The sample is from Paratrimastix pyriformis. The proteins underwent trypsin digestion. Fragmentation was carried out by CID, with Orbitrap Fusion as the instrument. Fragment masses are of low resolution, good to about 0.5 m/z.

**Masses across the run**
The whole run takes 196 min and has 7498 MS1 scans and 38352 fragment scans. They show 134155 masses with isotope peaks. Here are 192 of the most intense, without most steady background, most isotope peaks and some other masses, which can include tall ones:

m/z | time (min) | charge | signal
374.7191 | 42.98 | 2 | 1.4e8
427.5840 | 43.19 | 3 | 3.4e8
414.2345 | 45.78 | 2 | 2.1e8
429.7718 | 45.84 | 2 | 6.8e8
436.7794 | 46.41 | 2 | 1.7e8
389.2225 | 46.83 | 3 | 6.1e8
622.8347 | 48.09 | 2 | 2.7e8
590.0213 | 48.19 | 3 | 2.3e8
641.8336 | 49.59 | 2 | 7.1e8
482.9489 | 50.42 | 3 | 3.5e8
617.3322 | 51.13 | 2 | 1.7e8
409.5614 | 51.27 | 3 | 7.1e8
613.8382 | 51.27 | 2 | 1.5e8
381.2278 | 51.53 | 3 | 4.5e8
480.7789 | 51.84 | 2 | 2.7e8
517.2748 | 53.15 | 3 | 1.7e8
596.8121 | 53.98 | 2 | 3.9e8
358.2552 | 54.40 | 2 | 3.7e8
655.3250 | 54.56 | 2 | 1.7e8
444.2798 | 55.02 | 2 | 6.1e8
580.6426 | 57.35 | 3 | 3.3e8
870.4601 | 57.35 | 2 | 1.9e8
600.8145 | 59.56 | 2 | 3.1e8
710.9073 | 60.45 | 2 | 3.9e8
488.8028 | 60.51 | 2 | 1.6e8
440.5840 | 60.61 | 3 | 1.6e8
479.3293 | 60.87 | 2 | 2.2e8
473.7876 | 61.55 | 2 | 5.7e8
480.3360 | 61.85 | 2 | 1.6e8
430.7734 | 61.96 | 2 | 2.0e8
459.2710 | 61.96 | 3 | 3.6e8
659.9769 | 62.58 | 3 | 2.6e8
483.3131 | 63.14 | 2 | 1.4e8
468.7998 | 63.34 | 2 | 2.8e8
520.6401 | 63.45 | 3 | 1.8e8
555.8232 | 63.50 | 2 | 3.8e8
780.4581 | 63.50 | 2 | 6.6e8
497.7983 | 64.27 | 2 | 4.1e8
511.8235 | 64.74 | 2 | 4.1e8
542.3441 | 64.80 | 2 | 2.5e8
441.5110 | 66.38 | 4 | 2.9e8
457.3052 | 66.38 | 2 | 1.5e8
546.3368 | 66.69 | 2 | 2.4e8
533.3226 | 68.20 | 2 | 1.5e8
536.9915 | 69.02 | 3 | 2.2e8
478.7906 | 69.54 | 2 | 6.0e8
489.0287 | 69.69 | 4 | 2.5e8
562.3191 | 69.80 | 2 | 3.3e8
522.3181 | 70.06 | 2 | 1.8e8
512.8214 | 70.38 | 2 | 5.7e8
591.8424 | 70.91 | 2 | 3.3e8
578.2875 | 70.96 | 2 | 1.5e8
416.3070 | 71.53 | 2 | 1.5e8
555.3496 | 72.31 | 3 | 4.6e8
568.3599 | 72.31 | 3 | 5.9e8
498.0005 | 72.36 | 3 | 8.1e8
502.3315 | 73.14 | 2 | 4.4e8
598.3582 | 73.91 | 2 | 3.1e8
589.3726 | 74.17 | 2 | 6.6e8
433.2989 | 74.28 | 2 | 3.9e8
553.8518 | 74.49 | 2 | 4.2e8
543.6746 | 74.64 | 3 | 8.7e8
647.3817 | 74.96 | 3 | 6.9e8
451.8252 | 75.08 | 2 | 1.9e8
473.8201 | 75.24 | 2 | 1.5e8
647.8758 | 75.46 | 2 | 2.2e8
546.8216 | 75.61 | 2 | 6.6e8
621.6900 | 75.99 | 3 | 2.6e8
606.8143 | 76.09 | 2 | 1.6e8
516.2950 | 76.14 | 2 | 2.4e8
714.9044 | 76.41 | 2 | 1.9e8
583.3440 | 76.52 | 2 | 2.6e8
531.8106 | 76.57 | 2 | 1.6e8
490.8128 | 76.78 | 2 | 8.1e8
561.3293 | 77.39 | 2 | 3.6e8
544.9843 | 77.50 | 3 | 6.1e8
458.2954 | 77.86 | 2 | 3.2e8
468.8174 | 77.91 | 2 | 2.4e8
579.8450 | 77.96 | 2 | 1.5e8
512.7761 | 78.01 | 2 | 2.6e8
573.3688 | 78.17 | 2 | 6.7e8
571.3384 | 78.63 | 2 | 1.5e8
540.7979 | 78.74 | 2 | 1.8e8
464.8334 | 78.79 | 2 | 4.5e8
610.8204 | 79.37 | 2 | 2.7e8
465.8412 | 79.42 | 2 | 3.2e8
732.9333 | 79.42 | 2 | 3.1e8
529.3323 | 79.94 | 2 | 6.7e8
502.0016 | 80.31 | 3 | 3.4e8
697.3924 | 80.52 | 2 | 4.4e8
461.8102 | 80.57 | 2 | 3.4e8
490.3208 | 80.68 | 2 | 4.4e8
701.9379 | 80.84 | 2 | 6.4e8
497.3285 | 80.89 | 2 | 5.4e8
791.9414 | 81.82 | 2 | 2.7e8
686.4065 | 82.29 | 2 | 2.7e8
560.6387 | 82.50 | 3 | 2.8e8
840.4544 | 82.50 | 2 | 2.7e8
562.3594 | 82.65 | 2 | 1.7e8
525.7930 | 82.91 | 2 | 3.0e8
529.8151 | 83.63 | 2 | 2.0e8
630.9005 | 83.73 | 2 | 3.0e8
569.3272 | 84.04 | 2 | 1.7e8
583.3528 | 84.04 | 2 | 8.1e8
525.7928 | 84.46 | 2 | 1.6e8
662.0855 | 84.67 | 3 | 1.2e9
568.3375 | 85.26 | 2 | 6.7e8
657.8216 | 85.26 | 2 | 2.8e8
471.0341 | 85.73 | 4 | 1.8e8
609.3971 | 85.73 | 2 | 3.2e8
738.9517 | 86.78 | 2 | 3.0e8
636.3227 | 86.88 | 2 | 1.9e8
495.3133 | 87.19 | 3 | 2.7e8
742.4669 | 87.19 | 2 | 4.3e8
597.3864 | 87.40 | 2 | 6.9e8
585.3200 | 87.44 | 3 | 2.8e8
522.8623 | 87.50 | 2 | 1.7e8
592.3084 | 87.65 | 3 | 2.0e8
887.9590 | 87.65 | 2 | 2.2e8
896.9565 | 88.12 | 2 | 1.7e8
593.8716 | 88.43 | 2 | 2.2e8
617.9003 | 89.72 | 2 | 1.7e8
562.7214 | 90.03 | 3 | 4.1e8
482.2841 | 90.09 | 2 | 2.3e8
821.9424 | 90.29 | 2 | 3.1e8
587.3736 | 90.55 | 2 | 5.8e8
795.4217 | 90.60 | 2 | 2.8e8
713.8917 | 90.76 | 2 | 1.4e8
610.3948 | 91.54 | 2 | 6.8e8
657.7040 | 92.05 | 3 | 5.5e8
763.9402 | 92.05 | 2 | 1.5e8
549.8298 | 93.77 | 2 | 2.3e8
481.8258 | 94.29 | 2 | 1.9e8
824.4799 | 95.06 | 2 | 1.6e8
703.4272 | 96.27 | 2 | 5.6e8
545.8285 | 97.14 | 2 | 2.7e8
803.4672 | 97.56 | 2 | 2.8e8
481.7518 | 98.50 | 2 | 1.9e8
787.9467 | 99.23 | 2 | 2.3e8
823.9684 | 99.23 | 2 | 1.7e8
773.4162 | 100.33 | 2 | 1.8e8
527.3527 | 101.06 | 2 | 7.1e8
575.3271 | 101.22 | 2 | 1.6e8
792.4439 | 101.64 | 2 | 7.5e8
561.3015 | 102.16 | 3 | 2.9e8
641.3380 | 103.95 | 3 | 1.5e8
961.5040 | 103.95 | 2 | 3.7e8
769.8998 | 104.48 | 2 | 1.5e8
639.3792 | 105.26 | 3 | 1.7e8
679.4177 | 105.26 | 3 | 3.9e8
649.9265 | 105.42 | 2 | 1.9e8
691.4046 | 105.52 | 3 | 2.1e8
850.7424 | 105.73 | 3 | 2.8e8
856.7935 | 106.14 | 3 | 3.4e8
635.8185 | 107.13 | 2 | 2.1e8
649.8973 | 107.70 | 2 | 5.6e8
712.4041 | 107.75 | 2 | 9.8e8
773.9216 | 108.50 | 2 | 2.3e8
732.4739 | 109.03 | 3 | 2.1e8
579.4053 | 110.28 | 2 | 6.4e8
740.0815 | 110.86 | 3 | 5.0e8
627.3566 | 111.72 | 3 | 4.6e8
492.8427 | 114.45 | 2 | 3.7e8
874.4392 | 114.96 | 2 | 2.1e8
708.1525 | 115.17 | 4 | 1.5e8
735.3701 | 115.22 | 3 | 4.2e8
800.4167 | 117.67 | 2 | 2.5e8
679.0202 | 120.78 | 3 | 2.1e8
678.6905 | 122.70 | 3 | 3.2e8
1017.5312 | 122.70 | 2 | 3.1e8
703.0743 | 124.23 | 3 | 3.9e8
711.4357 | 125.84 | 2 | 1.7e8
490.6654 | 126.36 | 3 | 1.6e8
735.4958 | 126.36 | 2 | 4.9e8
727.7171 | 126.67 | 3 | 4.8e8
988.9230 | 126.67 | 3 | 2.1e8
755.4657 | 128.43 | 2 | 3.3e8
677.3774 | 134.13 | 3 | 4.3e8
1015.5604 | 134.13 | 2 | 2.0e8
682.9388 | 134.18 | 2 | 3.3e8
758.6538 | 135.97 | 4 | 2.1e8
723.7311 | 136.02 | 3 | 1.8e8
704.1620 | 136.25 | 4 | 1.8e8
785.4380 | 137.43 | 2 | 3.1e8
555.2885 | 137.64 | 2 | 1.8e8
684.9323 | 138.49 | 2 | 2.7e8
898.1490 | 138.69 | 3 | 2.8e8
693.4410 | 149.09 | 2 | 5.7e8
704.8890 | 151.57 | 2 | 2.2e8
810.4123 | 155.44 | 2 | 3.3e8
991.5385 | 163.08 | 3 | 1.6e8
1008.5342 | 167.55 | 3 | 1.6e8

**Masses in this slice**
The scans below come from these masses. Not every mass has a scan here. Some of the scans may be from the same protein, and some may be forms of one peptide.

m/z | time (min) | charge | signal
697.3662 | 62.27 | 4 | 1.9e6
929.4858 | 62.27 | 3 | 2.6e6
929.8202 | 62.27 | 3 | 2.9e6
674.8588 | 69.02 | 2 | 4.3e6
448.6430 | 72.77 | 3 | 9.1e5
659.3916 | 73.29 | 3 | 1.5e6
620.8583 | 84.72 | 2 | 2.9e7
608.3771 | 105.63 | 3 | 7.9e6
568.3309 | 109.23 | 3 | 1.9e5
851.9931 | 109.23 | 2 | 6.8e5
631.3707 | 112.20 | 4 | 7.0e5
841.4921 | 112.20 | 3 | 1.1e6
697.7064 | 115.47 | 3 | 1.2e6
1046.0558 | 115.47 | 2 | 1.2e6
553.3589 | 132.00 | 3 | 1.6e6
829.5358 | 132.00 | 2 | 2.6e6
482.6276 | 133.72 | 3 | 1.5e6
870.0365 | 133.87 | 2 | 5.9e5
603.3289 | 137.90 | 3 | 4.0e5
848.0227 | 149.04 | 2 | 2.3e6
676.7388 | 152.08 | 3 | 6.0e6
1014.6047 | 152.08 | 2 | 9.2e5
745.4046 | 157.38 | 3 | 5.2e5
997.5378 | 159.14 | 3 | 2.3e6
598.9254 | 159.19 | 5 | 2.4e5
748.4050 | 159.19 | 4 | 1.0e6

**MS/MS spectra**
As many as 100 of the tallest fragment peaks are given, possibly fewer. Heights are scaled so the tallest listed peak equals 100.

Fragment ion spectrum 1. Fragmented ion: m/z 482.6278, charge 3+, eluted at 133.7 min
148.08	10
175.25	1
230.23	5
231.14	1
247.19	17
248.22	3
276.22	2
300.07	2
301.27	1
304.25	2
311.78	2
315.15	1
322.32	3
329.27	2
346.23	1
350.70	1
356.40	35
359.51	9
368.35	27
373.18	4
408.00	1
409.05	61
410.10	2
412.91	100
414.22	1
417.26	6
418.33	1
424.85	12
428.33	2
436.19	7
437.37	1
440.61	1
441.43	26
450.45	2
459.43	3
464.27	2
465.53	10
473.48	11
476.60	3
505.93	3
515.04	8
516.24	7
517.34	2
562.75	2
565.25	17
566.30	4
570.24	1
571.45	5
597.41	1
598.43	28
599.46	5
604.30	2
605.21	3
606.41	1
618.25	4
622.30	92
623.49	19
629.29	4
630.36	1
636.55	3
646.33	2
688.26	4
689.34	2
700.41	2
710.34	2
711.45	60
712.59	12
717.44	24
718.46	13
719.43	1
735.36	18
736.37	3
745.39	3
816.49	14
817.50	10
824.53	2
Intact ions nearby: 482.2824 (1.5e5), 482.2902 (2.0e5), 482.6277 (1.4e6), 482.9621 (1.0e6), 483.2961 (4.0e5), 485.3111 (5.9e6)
Sequence: [TMT6plex]-VVGILLGENFR
Reliability: 99%
Other candidates: n/a
From: 26S proteasome non-ATPase regulatory subunit 7 B (PAPYR_5107, A0ABQ8UIJ9)
Marked peaks: 304.25 [y2-18], 311.78 [y5^2+], 356.40 [b5^2+], 368.35 [y6^2+], 412.91 [b6^2+], 424.85 [y7^2+], 428.33 [b2], 436.19 [y3], 437.37 [y3 iso1], 441.43 [b7^2+], 505.93 [b8^2+], 565.25 [y4], 566.30 [y4 iso1], 598.43 [b4], 599.46 [b4 iso1], 604.30 [y5-18], 605.21 [y5-17], 606.41 [y5-17 iso1], 622.30 [y5], 623.49 [y5 iso1], 636.55 [b10^2+], 711.45 [b5], 712.59 [b5 iso1], 735.36 [y6], 736.37 [y6 iso1]

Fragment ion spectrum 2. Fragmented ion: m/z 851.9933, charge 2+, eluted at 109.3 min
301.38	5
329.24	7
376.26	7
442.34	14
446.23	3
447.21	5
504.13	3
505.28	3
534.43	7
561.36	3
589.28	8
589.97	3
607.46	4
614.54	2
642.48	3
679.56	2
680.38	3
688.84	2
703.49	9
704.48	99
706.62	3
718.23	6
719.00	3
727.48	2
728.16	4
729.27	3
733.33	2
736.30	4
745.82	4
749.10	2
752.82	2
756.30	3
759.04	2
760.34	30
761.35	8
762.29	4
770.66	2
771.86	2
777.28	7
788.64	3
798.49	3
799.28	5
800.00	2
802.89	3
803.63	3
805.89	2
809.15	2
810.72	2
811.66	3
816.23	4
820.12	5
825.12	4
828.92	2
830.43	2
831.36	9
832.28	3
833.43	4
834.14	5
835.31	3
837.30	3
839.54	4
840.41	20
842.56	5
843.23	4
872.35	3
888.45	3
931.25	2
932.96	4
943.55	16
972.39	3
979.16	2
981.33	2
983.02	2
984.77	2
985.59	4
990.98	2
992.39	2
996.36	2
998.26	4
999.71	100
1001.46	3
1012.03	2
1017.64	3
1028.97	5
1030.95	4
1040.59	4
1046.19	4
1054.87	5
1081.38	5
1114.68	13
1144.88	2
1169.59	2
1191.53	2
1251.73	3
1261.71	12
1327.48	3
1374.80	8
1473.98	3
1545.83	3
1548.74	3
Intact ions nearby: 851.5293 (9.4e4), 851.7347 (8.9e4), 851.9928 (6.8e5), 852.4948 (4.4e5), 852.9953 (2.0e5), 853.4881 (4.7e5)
Sequence: [TMT6plex]-VLFDPAAPESAK[TMT6plex]
Reliability: 99%
Other candidates: n/a
From: Coagulation factor 5/8 type protein (PAPYR_6079, A0ABQ8UG62)
Marked peaks: 301.38 [a1], 329.24 [b1], 376.26 [y1], 442.34 [b2], 447.21 [y2], 534.43 [y3], 561.36 [a3], 589.28 [b3], 704.48 [b4], 760.34 [y5], 761.35 [y5 iso1], 831.36 [y6], 832.28 [y6 iso1], 943.55 [b7], 999.71 [y8], 1040.59 [b8], 1114.68 [y9], 1169.59 [b9], 1261.71 [y10], 1374.80 [y11]

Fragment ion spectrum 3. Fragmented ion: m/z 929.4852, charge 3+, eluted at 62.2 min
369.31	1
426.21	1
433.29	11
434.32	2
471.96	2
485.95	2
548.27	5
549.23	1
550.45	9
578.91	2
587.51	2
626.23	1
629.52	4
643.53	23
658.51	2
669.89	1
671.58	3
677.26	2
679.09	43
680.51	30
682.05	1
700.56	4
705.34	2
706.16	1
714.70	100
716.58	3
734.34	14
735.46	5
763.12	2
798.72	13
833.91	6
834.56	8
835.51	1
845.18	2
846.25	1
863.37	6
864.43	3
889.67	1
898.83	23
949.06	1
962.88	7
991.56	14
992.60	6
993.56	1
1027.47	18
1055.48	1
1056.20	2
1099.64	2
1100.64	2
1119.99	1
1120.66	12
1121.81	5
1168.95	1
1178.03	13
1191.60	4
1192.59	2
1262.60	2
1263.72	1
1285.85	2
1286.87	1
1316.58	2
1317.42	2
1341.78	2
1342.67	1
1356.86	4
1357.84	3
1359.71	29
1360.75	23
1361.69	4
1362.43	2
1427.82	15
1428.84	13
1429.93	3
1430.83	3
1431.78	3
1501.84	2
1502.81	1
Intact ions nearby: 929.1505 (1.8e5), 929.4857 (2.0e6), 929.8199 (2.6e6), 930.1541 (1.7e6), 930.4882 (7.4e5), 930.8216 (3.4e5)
Sequence: [TMT6plex]-K[TMT6plex]APSGAEGEAAPAAEGAEGEDGK[TMT6plex]
Reliability: 99%
Other candidates: n/a
From: Small nuclear ribonucleoprotein Sm D1 (PAPYR_10527, A0ABQ8UAQ5)
Marked peaks: 433.29 [y2], 434.32 [y2 iso1], 548.27 [y3], 549.23 [y3 iso1], 550.45 [b7^2+], 643.53 [b9^2+], 658.51 [b2], 679.09 [b10^2+], 680.51 [y12^2+], 714.70 [b11^2+], 734.34 [y5], 735.46 [y5 iso1], 798.72 [b13^2+], 833.91 [b14^2+], 863.37 [y6], 864.43 [y6 iso1], 898.83 [b15^2+], 991.56 [y8], 992.60 [y8 iso1], 1027.47 [b18^2+], 1120.66 [y9], 1121.81 [y9 iso1], 1178.03 [b21^2+], 1191.60 [y10], 1192.59 [y10 iso1], 1285.85 [b9], 1286.87 [b9 iso1], 1356.86 [b10], 1357.84 [b10 iso1], 1359.71 [y12], 1360.75 [y12 iso1], 1427.82 [b11], 1428.84 [b11 iso1]

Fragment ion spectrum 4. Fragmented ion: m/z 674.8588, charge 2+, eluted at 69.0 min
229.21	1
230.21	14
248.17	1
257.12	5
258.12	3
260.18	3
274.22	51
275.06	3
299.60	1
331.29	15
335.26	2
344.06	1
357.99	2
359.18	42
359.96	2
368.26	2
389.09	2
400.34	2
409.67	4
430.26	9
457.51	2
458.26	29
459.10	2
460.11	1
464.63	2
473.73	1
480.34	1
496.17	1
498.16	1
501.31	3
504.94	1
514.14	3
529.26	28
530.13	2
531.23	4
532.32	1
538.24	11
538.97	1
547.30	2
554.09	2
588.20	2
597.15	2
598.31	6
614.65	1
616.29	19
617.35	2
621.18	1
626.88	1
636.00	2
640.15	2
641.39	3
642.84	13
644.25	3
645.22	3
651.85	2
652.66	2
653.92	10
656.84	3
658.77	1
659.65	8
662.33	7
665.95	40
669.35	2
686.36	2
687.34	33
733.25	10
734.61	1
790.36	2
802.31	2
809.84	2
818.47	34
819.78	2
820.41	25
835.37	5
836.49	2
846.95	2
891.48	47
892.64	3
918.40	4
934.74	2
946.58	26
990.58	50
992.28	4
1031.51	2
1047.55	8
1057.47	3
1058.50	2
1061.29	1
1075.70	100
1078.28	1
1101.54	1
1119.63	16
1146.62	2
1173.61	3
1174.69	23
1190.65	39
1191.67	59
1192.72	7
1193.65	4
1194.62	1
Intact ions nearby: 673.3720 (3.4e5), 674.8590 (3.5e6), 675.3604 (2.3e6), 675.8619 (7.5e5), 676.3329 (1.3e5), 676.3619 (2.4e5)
Sequence: [TMT6plex]-EVASAMQEVR
Reliability: 99%
Other candidates: n/a
From: Heat shock protein 70 (PAPYR_2959, A0ABQ8URM6)
Marked peaks: 257.12 [y2-17], 274.22 [y2], 331.29 [a1], 359.18 [b1], 430.26 [a2], 458.26 [b2], 459.10 [b2 iso1], 501.31 [a3], 514.14 [y4-17], 529.26 [b3], 530.13 [b3 iso1], 531.23 [y4], 532.32 [y4 iso1], 598.31 [b4-18], 616.29 [b4], 617.35 [b4 iso1], 644.25 [y5-18], 645.22 [y5-17], 662.33 [y5], 665.95 [precursor-18^2+], 687.34 [b5], 733.25 [y6], 818.47 [b6], 820.41 [y7], 891.48 [y8], 892.64 [y8 iso1], 946.58 [b7], 990.58 [y9], 1047.55 [a8], 1057.47 [b8-18], 1075.70 [b8], 1174.69 [b9]

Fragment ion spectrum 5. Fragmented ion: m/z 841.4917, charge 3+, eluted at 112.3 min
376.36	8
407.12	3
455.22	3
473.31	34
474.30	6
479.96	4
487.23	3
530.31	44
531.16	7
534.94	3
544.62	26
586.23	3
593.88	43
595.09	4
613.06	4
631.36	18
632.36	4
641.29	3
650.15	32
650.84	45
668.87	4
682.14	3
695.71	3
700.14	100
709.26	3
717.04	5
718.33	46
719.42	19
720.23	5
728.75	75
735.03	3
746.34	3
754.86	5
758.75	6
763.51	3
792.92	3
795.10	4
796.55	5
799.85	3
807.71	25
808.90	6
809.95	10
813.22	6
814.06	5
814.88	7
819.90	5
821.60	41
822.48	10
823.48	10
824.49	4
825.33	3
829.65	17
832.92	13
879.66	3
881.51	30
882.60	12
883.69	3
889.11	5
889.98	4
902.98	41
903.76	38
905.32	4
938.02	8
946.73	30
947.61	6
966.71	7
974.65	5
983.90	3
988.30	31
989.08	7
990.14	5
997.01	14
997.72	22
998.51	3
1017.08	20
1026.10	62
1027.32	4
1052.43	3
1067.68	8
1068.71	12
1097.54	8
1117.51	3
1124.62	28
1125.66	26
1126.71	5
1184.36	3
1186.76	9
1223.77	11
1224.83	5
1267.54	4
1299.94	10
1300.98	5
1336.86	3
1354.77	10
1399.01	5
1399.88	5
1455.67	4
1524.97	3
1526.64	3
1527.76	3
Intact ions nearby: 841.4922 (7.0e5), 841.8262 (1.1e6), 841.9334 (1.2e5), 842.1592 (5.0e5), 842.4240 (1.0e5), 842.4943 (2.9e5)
Sequence: [TMT6plex]-K[TMT6plex]VNASEVIVGWYSTGPK[TMT6plex]
Reliability: 99%
Other candidates: n/a
From: 26S proteasome non-ATPase regulatory subunit 7 B (PAPYR_5107, A0ABQ8UIJ9)
Marked peaks: 376.36 [y1], 473.31 [y2], 474.30 [y2 iso1], 530.31 [y3], 531.16 [y3 iso1], 544.62 [b6^2+], 593.88 [b7^2+], 631.36 [y4], 632.36 [y4 iso1], 650.84 [b8^2+], 668.87 [y10^2+], 700.14 [b9^2+], 718.33 [y5 or y11^2+], 728.75 [b10^2+], 821.60 [b11^2+], 881.51 [y6], 882.60 [y6 iso1], 902.98 [b12^2+], 946.73 [b13^2+], 997.01 [b14^2+], 1067.68 [y7], 1124.62 [y8], 1186.76 [b7], 1223.77 [y9], 1224.83 [y9 iso1], 1336.86 [y10]

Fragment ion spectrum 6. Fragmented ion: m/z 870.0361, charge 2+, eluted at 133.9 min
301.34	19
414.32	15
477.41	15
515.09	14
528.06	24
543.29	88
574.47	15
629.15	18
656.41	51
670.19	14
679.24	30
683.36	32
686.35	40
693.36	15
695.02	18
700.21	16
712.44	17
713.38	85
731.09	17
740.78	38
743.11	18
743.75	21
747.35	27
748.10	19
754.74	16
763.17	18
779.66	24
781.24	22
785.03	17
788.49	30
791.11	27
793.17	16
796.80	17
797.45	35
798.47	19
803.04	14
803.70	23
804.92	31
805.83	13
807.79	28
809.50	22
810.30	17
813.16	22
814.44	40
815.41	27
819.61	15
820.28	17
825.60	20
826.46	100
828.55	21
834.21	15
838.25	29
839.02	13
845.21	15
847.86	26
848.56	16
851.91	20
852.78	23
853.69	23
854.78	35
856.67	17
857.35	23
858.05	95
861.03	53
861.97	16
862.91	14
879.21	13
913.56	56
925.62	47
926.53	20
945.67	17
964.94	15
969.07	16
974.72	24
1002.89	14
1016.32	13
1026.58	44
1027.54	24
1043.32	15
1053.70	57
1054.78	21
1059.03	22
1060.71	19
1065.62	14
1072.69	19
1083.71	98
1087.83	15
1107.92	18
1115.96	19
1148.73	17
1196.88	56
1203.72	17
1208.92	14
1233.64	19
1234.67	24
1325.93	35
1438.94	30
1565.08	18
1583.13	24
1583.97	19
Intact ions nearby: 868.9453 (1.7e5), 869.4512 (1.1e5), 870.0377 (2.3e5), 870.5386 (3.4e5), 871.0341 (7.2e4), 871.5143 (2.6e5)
Sequence: [TMT6plex]-AIELGIVQPLSTIR
Reliability: 99%
Other candidates: n/a
From: Uncharacterized protein (PAPYR_13473, A0ABQ8U1P7)
Marked peaks: 301.34 [b1], 414.32 [b2], 543.29 [b3], 656.41 [b4], 686.35 [y6], 713.38 [b5], 814.44 [y7], 815.41 [y7 iso1], 826.46 [b6], 861.03 [precursor-18^2+], 913.56 [y8], 925.62 [b7], 926.53 [b7 iso1], 1026.58 [y9], 1027.54 [y9 iso1], 1053.70 [b8], 1054.78 [b8 iso1], 1065.62 [y10-18], 1083.71 [y10], 1196.88 [y11], 1325.93 [y12], 1438.94 [y13], 1565.08 [b13]

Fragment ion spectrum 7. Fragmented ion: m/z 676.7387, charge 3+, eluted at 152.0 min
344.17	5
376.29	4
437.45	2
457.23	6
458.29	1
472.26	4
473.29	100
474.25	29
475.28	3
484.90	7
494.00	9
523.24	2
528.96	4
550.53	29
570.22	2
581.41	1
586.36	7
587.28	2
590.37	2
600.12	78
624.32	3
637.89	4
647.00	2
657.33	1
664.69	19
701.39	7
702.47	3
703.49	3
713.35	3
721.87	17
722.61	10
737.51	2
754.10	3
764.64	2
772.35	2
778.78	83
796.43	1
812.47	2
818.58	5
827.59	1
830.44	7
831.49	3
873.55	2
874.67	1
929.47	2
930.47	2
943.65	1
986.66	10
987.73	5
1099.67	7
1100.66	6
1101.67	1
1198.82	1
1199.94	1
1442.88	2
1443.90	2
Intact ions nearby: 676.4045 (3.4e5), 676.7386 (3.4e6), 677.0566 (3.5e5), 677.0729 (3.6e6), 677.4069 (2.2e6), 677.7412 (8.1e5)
Sequence: [TMT6plex]-SLNLDTLLVEDLPK[TMT6plex]
Reliability: 99%
Other candidates: n/a
From: Small nuclear ribonucleoprotein Sm D1 (PAPYR_10527, A0ABQ8UAQ5)
Marked peaks: 376.29 [y1], 473.29 [y2], 474.25 [y2 iso1], 484.90 [b7-18^2+], 494.00 [b7^2+], 550.53 [b8^2+], 586.36 [y3], 587.28 [y3 iso1], 600.12 [b9^2+], 657.33 [b4], 664.69 [b10^2+], 701.39 [y4], 702.47 [y4 iso1], 721.87 [b11^2+], 772.35 [b5], 778.78 [b12^2+], 830.44 [y5], 831.49 [y5 iso1], 873.55 [b6], 874.67 [b6 iso1], 929.47 [y6], 986.66 [b7], 987.73 [b7 iso1], 1099.67 [b8], 1100.66 [b8 iso1]

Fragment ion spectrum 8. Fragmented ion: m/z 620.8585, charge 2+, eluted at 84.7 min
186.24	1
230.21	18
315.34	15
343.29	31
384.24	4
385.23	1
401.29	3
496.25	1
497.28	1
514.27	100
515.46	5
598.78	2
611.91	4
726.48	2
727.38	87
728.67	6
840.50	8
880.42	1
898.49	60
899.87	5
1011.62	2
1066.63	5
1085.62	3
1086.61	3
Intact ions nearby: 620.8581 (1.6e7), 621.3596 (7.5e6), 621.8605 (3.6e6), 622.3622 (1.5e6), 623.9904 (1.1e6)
Sequence: [TMT6plex]-IPTADLPER
Reliability: 99%
Other candidates: n/a
From: Decapping nuclease (PAPYR_6546, A0ABQ8UGG1)
Marked peaks: 315.34 [a1 or y5^2+], 343.29 [b1], 384.24 [y3-17], 385.23 [y3-17 iso1], 496.25 [y4-18], 497.28 [y4-17], 514.27 [y4], 515.46 [y4 iso1], 611.91 [precursor-18^2+], 727.38 [b5], 840.50 [b6], 880.42 [y8-18], 898.49 [y8], 1066.63 [b8]

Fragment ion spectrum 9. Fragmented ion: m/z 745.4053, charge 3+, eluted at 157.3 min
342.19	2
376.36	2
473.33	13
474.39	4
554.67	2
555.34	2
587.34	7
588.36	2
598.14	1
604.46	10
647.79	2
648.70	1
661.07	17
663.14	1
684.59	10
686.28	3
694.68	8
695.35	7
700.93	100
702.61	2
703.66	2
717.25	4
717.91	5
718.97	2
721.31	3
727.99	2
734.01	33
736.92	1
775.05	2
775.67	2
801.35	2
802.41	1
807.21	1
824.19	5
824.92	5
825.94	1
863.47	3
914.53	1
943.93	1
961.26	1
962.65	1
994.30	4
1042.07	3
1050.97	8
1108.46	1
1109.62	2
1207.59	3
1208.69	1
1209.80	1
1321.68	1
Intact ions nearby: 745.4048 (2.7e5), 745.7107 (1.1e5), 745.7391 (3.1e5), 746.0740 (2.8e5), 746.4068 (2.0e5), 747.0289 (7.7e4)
Sequence: [TMT6plex]-MC[Carbamidomethyl]DDPIFVIIDVNPK[TMT6plex]
Reliability: 99%
Other candidates: n/a
From: 26S proteasome non-ATPase regulatory subunit 7 B (PAPYR_5107, A0ABQ8UIJ9)
Marked peaks: 473.33 [y2], 474.39 [y2 iso1], 587.34 [y3], 588.36 [y3 iso1], 604.46 [b8^2+], 661.07 [b9^2+], 686.28 [y4], 717.25 [b10^2+], 775.05 [b11^2+], 801.35 [y5], 802.41 [y5 iso1], 824.92 [b12^2+], 1207.59 [b8], 1208.69 [b8 iso1]

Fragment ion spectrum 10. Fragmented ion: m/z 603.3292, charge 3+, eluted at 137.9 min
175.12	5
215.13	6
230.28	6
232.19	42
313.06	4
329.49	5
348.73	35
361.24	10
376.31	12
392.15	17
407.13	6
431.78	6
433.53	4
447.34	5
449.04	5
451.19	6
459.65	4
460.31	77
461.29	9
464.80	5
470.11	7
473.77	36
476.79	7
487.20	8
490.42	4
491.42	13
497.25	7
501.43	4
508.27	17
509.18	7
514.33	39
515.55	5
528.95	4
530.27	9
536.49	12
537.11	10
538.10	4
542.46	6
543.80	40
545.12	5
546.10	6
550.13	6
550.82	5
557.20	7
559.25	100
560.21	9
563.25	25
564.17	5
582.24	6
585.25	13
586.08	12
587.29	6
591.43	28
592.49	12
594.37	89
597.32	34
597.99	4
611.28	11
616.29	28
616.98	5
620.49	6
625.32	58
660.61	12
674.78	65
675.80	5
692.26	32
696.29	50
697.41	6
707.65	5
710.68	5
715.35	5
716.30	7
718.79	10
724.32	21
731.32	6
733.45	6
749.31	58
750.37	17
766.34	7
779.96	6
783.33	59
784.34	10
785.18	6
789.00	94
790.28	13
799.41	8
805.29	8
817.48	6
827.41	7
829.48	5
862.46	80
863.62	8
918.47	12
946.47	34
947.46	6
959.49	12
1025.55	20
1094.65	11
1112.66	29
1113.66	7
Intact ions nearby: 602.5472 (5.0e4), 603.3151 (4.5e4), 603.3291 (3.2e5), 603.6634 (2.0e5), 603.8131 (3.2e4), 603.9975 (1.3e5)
Sequence: [TMT6plex]-VFSWLYSHVVEGR
Reliability: 99%
Other candidates: n/a
From: Decapping nuclease (PAPYR_6546, A0ABQ8UGG1)
Marked peaks: 175.12 [y1], 232.19 [y2], 348.73 [y6^2+], 361.24 [y3], 392.15 [y7^2+], 460.31 [y4], 461.29 [y4 iso1], 473.77 [y8^2+], 530.27 [y9^2+], 559.25 [y5], 560.21 [y5 iso1], 563.25 [b3], 564.17 [b3 iso1], 597.32 [precursor-18^3+], 616.29 [b8-18^2+], 625.32 [b8^2+], 674.78 [b9^2+], 696.29 [y6], 697.41 [y6 iso1], 724.32 [b10^2+], 749.31 [b4], 750.37 [b4 iso1], 783.33 [y7], 784.34 [y7 iso1], 789.00 [b11^2+], 817.48 [b12^2+], 862.46 [b5], 863.62 [b5 iso1], 946.47 [y8], 947.46 [y8 iso1], 1025.55 [b6], 1112.66 [b7], 1113.66 [b7 iso1]

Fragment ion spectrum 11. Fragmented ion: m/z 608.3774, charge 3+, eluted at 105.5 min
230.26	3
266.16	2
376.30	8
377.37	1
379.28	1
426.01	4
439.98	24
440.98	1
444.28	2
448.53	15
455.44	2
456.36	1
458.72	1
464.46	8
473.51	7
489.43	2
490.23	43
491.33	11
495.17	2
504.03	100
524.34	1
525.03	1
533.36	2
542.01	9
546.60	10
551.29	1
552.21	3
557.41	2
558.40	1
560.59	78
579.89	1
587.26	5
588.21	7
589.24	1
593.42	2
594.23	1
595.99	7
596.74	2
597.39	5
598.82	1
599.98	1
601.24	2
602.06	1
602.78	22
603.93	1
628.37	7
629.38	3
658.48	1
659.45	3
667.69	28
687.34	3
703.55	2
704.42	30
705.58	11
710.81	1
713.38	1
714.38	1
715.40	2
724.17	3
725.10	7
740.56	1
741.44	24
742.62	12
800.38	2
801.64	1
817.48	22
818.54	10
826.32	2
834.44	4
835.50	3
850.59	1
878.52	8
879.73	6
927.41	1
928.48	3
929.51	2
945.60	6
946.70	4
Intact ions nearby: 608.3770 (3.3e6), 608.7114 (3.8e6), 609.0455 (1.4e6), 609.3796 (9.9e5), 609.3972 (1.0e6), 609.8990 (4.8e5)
Sequence: [TMT6plex]-TILALHQLVDNK[TMT6plex]
Reliability: 99%
Other candidates: n/a
From: 26S proteasome non-ATPase regulatory subunit 7 B (PAPYR_5107, A0ABQ8UIJ9)
Marked peaks: 376.30 [y1], 377.37 [y1 iso1], 439.98 [b6^2+], 490.23 [y2], 491.33 [y2 iso1], 504.03 [b7^2+], 542.01 [y7^2+], 557.41 [b3], 560.59 [b8^2+], 587.26 [y3-18], 628.37 [b4], 629.38 [b4 iso1], 667.69 [b10^2+], 687.34 [y4-17], 704.42 [y4], 705.58 [y4 iso1], 741.44 [b5], 742.62 [b5 iso1], 817.48 [y5], 818.54 [y5 iso1], 878.52 [b6], 928.48 [y6-17], 929.51 [y6-17 iso1], 945.60 [y6], 946.70 [y6 iso1]

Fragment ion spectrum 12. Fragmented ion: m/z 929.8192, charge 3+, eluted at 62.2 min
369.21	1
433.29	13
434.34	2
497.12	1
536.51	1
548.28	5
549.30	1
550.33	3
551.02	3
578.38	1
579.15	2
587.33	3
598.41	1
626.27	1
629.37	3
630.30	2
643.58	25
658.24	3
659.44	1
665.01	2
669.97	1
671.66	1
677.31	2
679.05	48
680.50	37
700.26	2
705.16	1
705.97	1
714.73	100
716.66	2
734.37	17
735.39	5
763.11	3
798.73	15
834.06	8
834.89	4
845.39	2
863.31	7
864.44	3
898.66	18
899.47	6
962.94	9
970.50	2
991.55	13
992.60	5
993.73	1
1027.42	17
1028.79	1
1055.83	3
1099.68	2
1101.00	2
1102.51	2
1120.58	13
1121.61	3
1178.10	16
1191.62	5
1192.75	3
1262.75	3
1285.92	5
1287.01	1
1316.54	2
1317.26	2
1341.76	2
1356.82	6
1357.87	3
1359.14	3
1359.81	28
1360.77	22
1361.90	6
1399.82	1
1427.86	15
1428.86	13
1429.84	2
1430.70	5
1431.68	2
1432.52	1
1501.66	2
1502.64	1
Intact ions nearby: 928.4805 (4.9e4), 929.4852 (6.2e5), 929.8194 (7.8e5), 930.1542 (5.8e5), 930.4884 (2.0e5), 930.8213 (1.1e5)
Sequence: [TMT6plex]-K[TMT6plex]APSGAEGEAAPAAEGAEGEDGK[TMT6plex] picked at isotope +1
Reliability: 99%
Other candidates: n/a
From: Small nuclear ribonucleoprotein Sm D1 (PAPYR_10527, A0ABQ8UAQ5)
Marked peaks: 433.29 [y2], 434.34 [y2 iso1], 548.28 [y3], 549.30 [y3 iso1], 550.33 [b7^2+], 643.58 [b9^2+], 677.31 [y4], 679.05 [b10^2+], 680.50 [y12^2+], 714.73 [b11^2+], 734.37 [y5], 735.39 [y5 iso1], 763.11 [b12^2+], 798.73 [b13^2+], 834.06 [b14^2+], 898.66 [b15^2+], 962.94 [b17^2+], 991.55 [y8], 992.60 [y8 iso1], 1027.42 [b18^2+], 1055.83 [b19^2+], 1120.58 [y9], 1121.61 [y9 iso1], 1191.62 [y10], 1192.75 [y10 iso1], 1262.75 [y11], 1356.82 [b10], 1357.87 [b10 iso1], 1359.81 [y12], 1360.77 [y12 iso1], 1427.86 [b11], 1428.86 [b11 iso1], 1430.70 [y13], 1431.68 [y13 iso1]

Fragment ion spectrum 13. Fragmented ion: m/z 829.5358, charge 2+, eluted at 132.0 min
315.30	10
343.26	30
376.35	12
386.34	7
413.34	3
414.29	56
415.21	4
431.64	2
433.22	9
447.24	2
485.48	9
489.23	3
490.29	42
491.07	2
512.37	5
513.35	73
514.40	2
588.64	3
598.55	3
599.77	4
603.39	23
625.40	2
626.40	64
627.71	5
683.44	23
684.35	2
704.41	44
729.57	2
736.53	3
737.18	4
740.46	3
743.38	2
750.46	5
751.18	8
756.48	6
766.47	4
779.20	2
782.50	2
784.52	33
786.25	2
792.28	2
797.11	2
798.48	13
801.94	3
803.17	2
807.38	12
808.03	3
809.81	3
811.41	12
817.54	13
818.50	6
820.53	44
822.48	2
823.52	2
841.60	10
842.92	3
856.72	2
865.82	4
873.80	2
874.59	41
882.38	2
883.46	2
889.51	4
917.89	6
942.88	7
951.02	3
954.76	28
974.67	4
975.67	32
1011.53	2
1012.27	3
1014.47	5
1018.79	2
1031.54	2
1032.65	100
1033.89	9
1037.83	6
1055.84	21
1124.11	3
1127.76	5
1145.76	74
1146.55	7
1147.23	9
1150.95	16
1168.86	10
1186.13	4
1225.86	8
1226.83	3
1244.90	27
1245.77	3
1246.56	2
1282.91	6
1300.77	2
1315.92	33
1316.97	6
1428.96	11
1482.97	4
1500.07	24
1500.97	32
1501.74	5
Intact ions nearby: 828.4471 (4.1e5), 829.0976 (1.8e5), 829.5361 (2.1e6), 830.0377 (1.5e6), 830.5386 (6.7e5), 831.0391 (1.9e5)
Sequence: [TMT6plex]-LAVLGTGLTLGGK[TMT6plex]
Reliability: 99%
Other candidates: n/a
From: Heat shock protein 70 (PAPYR_2959, A0ABQ8URM6)
Marked peaks: 315.30 [a1], 343.26 [b1], 376.35 [y1], 386.34 [a2], 414.29 [b2], 433.22 [y2], 485.48 [a3], 490.29 [y3], 513.35 [b3], 514.40 [b3 iso1], 598.55 [a4], 603.39 [y4], 626.40 [b4], 683.44 [b5], 684.35 [b5 iso1], 704.41 [y5], 756.48 [a6], 766.47 [b6-18], 784.52 [b6], 817.54 [y6], 818.50 [y6 iso1], 820.53 [precursor-18^2+], 823.52 [b7-18], 841.60 [b7], 874.59 [y7], 954.76 [b8], 975.67 [y8], 1032.65 [y9], 1055.84 [b9], 1127.76 [y10-18], 1145.76 [y10], 1168.86 [b10], 1225.86 [b11], 1244.90 [y11], 1245.77 [y11 iso1], 1282.91 [b12], 1315.92 [y12], 1316.97 [y12 iso1]

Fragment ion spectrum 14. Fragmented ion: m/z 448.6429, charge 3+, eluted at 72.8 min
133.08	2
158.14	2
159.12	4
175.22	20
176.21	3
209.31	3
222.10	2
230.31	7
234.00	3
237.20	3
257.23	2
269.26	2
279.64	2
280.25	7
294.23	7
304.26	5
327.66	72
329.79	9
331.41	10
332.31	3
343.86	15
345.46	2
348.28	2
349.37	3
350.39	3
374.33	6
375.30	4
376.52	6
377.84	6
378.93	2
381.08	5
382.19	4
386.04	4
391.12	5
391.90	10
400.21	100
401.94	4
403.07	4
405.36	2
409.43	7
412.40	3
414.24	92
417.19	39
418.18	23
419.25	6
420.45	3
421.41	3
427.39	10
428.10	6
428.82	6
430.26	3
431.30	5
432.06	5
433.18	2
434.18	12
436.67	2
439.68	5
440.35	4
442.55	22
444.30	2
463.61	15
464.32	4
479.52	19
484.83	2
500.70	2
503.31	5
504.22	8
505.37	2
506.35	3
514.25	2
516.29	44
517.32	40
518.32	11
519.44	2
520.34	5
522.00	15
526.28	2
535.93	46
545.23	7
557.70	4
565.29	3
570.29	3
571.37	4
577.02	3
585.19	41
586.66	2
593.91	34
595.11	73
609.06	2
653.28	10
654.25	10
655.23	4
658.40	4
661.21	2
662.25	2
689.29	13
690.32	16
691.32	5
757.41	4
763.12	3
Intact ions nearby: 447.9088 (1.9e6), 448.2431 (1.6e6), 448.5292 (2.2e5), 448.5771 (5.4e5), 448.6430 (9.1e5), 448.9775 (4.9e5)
Sequence: [TMT6plex]-K[TMT6plex]VITGLVR
Reliability: 90%
Other candidates: n/a
From: Translation elongation factor 1-alpha (PAPYR_2091, A0ABQ8UT54)
Marked peaks: 175.22 [y1], 329.79 [y6^2+], 343.86 [b2^2+], 400.21 [b3^2+], 444.30 [y4], 479.52 [b5^2+], 535.93 [b6^2+], 585.19 [b7^2+], 757.41 [y7]

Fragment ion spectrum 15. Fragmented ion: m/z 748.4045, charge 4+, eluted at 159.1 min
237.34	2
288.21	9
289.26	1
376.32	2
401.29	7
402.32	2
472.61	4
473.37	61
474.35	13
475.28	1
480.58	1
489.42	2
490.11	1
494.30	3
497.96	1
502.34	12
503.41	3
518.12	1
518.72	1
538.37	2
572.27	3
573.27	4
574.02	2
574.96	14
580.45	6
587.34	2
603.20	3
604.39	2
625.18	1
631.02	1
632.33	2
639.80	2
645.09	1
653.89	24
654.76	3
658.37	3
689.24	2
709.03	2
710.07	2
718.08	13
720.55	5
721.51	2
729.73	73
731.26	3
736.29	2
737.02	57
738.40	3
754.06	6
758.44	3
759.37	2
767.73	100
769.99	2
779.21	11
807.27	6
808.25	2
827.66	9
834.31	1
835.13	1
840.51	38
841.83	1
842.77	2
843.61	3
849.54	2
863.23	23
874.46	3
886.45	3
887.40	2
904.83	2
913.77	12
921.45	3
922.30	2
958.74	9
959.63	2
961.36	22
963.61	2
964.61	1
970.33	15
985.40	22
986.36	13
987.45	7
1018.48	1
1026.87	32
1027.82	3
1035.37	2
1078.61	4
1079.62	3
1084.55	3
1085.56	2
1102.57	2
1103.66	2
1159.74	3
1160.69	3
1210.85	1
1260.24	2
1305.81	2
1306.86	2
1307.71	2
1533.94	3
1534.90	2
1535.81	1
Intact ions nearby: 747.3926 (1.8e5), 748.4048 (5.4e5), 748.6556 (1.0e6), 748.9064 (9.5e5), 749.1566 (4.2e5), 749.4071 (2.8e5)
Sequence: [TMT6plex]-ILMASEIDGFQVPEGVDPAGYVPK[TMT6plex]
Reliability: 99%
Other candidates: n/a
From: Decapping nuclease (PAPYR_6546, A0ABQ8UGG1)
Marked peaks: 237.34 [y2^2+], 376.32 [y1], 473.37 [y2], 474.35 [y2 iso1], 572.27 [y3], 587.34 [b3], 653.89 [b10^2+], 658.37 [b4], 718.08 [b11^2+], 729.73 [y12^2+], 758.44 [b12-18^2+], 767.73 [b12^2+], 779.21 [y13^2+], 863.23 [y6], 874.46 [b6], 958.74 [b16^2+], 1084.55 [b8-18], 1085.56 [b8-18 iso1], 1102.57 [b8], 1103.66 [b8 iso1]

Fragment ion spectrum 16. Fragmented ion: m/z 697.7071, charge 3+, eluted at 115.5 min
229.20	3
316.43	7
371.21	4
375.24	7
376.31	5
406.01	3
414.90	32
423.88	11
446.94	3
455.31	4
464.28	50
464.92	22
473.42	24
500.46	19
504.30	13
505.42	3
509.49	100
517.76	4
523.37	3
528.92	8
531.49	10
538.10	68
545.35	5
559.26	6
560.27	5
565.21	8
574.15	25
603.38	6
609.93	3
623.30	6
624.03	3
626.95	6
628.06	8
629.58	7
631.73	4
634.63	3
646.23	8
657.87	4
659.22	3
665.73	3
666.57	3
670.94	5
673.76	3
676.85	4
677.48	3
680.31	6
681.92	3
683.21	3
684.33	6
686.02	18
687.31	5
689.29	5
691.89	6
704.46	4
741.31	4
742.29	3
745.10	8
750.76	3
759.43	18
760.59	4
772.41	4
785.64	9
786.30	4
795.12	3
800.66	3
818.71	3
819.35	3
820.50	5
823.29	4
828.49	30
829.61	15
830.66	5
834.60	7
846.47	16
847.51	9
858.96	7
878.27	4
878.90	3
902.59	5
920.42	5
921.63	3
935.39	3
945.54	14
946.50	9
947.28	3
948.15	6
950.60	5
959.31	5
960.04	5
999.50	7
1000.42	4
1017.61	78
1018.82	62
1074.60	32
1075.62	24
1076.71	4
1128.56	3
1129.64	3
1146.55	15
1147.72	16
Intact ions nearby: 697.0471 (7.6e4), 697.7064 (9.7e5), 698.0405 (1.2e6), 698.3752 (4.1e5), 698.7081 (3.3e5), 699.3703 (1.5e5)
Sequence: [TMT6plex]-ESLSLSVEPTDTVESLR
Reliability: 99%
Other candidates: n/a
From: Ubiquitin family (PAPYR_10770, A0ABQ8U838)
Marked peaks: 375.24 [y3], 423.88 [b6^2+], 473.42 [b7^2+], 500.46 [y9-18^2+], 504.30 [y4], 505.42 [y4 iso1], 509.49 [y9^2+], 528.92 [b8-18^2+], 538.10 [b8^2+], 559.26 [b3], 574.15 [y10^2+], 603.38 [y5], 623.30 [y11^2+], 628.06 [b10-18^2+], 646.23 [b4], 704.46 [y6], 745.10 [b12^2+], 759.43 [b5], 760.59 [b5 iso1], 785.64 [b13-18^2+], 819.35 [y7], 828.49 [b6-18], 829.61 [b6-18 iso1], 846.47 [b6], 847.51 [b6 iso1], 920.42 [y8], 945.54 [b7], 946.50 [b7 iso1], 1017.61 [y9], 1074.60 [b8], 1075.62 [b8 iso1], 1146.55 [y10]

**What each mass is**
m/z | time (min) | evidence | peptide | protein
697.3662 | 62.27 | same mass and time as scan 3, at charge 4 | [TMT6plex]-K[TMT6plex]APSGAEGEAAPAAEGAEGEDGK[TMT6plex] | Small nuclear ribonucleoprotein Sm D1 (A0ABQ8UAQ5)
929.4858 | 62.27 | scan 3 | [TMT6plex]-K[TMT6plex]APSGAEGEAAPAAEGAEGEDGK[TMT6plex] | Small nuclear ribonucleoprotein Sm D1 (A0ABQ8UAQ5)
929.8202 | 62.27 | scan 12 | [TMT6plex]-K[TMT6plex]APSGAEGEAAPAAEGAEGEDGK[TMT6plex] picked at isotope +1 | Small nuclear ribonucleoprotein Sm D1 (A0ABQ8UAQ5)
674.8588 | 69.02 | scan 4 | [TMT6plex]-EVASAMQEVR | Heat shock protein 70 (A0ABQ8URM6)
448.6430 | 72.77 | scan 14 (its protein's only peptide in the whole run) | [TMT6plex]-K[TMT6plex]VITGLVR | Translation elongation factor 1-alpha (A0ABQ8UT54) (rests on one peptide)
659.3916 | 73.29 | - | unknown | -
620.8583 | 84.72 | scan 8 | [TMT6plex]-IPTADLPER | Decapping nuclease (A0ABQ8UGG1)
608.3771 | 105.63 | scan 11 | [TMT6plex]-TILALHQLVDNK[TMT6plex] | 26S proteasome non-ATPase regulatory subunit 7 B (A0ABQ8UIJ9)
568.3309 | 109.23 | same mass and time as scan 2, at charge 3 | [TMT6plex]-VLFDPAAPESAK[TMT6plex] | Coagulation factor 5/8 type protein (A0ABQ8UG62)
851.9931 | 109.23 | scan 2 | [TMT6plex]-VLFDPAAPESAK[TMT6plex] | Coagulation factor 5/8 type protein (A0ABQ8UG62)
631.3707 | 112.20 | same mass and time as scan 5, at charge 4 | [TMT6plex]-K[TMT6plex]VNASEVIVGWYSTGPK[TMT6plex] | 26S proteasome non-ATPase regulatory subunit 7 B (A0ABQ8UIJ9)
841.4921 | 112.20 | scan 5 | [TMT6plex]-K[TMT6plex]VNASEVIVGWYSTGPK[TMT6plex] | 26S proteasome non-ATPase regulatory subunit 7 B (A0ABQ8UIJ9)
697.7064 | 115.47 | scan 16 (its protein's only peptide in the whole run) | [TMT6plex]-ESLSLSVEPTDTVESLR | Ubiquitin family (A0ABQ8U838) (rests on one peptide)
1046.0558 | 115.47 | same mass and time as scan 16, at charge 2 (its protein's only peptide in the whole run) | [TMT6plex]-ESLSLSVEPTDTVESLR | Ubiquitin family (A0ABQ8U838) (rests on one peptide)
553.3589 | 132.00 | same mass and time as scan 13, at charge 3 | [TMT6plex]-LAVLGTGLTLGGK[TMT6plex] | Heat shock protein 70 (A0ABQ8URM6)
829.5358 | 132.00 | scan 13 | [TMT6plex]-LAVLGTGLTLGGK[TMT6plex] | Heat shock protein 70 (A0ABQ8URM6)
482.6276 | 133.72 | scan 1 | [TMT6plex]-VVGILLGENFR | 26S proteasome non-ATPase regulatory subunit 7 B (A0ABQ8UIJ9)
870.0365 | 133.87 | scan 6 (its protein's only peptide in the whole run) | [TMT6plex]-AIELGIVQPLSTIR | Uncharacterized protein (A0ABQ8U1P7) (rests on one peptide)
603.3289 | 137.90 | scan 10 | [TMT6plex]-VFSWLYSHVVEGR | Decapping nuclease (A0ABQ8UGG1)
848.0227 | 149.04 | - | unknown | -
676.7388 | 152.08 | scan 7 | [TMT6plex]-SLNLDTLLVEDLPK[TMT6plex] | Small nuclear ribonucleoprotein Sm D1 (A0ABQ8UAQ5)
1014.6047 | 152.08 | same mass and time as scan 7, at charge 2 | [TMT6plex]-SLNLDTLLVEDLPK[TMT6plex] | Small nuclear ribonucleoprotein Sm D1 (A0ABQ8UAQ5)
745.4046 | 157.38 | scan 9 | [TMT6plex]-MC[Carbamidomethyl]DDPIFVIIDVNPK[TMT6plex] | 26S proteasome non-ATPase regulatory subunit 7 B (A0ABQ8UIJ9)
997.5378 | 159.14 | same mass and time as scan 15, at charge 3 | [TMT6plex]-ILMASEIDGFQVPEGVDPAGYVPK[TMT6plex] | Decapping nuclease (A0ABQ8UGG1)
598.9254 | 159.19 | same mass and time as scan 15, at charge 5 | [TMT6plex]-ILMASEIDGFQVPEGVDPAGYVPK[TMT6plex] | Decapping nuclease (A0ABQ8UGG1)
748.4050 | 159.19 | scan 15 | [TMT6plex]-ILMASEIDGFQVPEGVDPAGYVPK[TMT6plex] | Decapping nuclease (A0ABQ8UGG1)

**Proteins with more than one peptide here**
- Scans 1, 5, 9 and 11: 4 peptides of 26S proteasome non-ATPase regulatory subunit 7 B (PAPYR_5107, A0ABQ8UIJ9). These scans cover residues 61-71, 109-125, 140-154 and 293-304 of its 377 residues.
- Scans 3, 7 and 12: 2 peptides of Small nuclear ribonucleoprotein Sm D1 (PAPYR_10527, A0ABQ8UAQ5). These scans cover residues 116-138 and 331-344 of its 389 residues.
- Scans 4 and 13: 2 peptides of Heat shock protein 70 (PAPYR_2959, A0ABQ8URM6). These scans cover residues 598-610 and 619-628 of its 1073 residues.
- Scans 8, 10 and 15: 3 peptides of Decapping nuclease (PAPYR_6546, A0ABQ8UGG1). These scans cover residues 202-225, 284-292 and 308-320 of its 524 residues.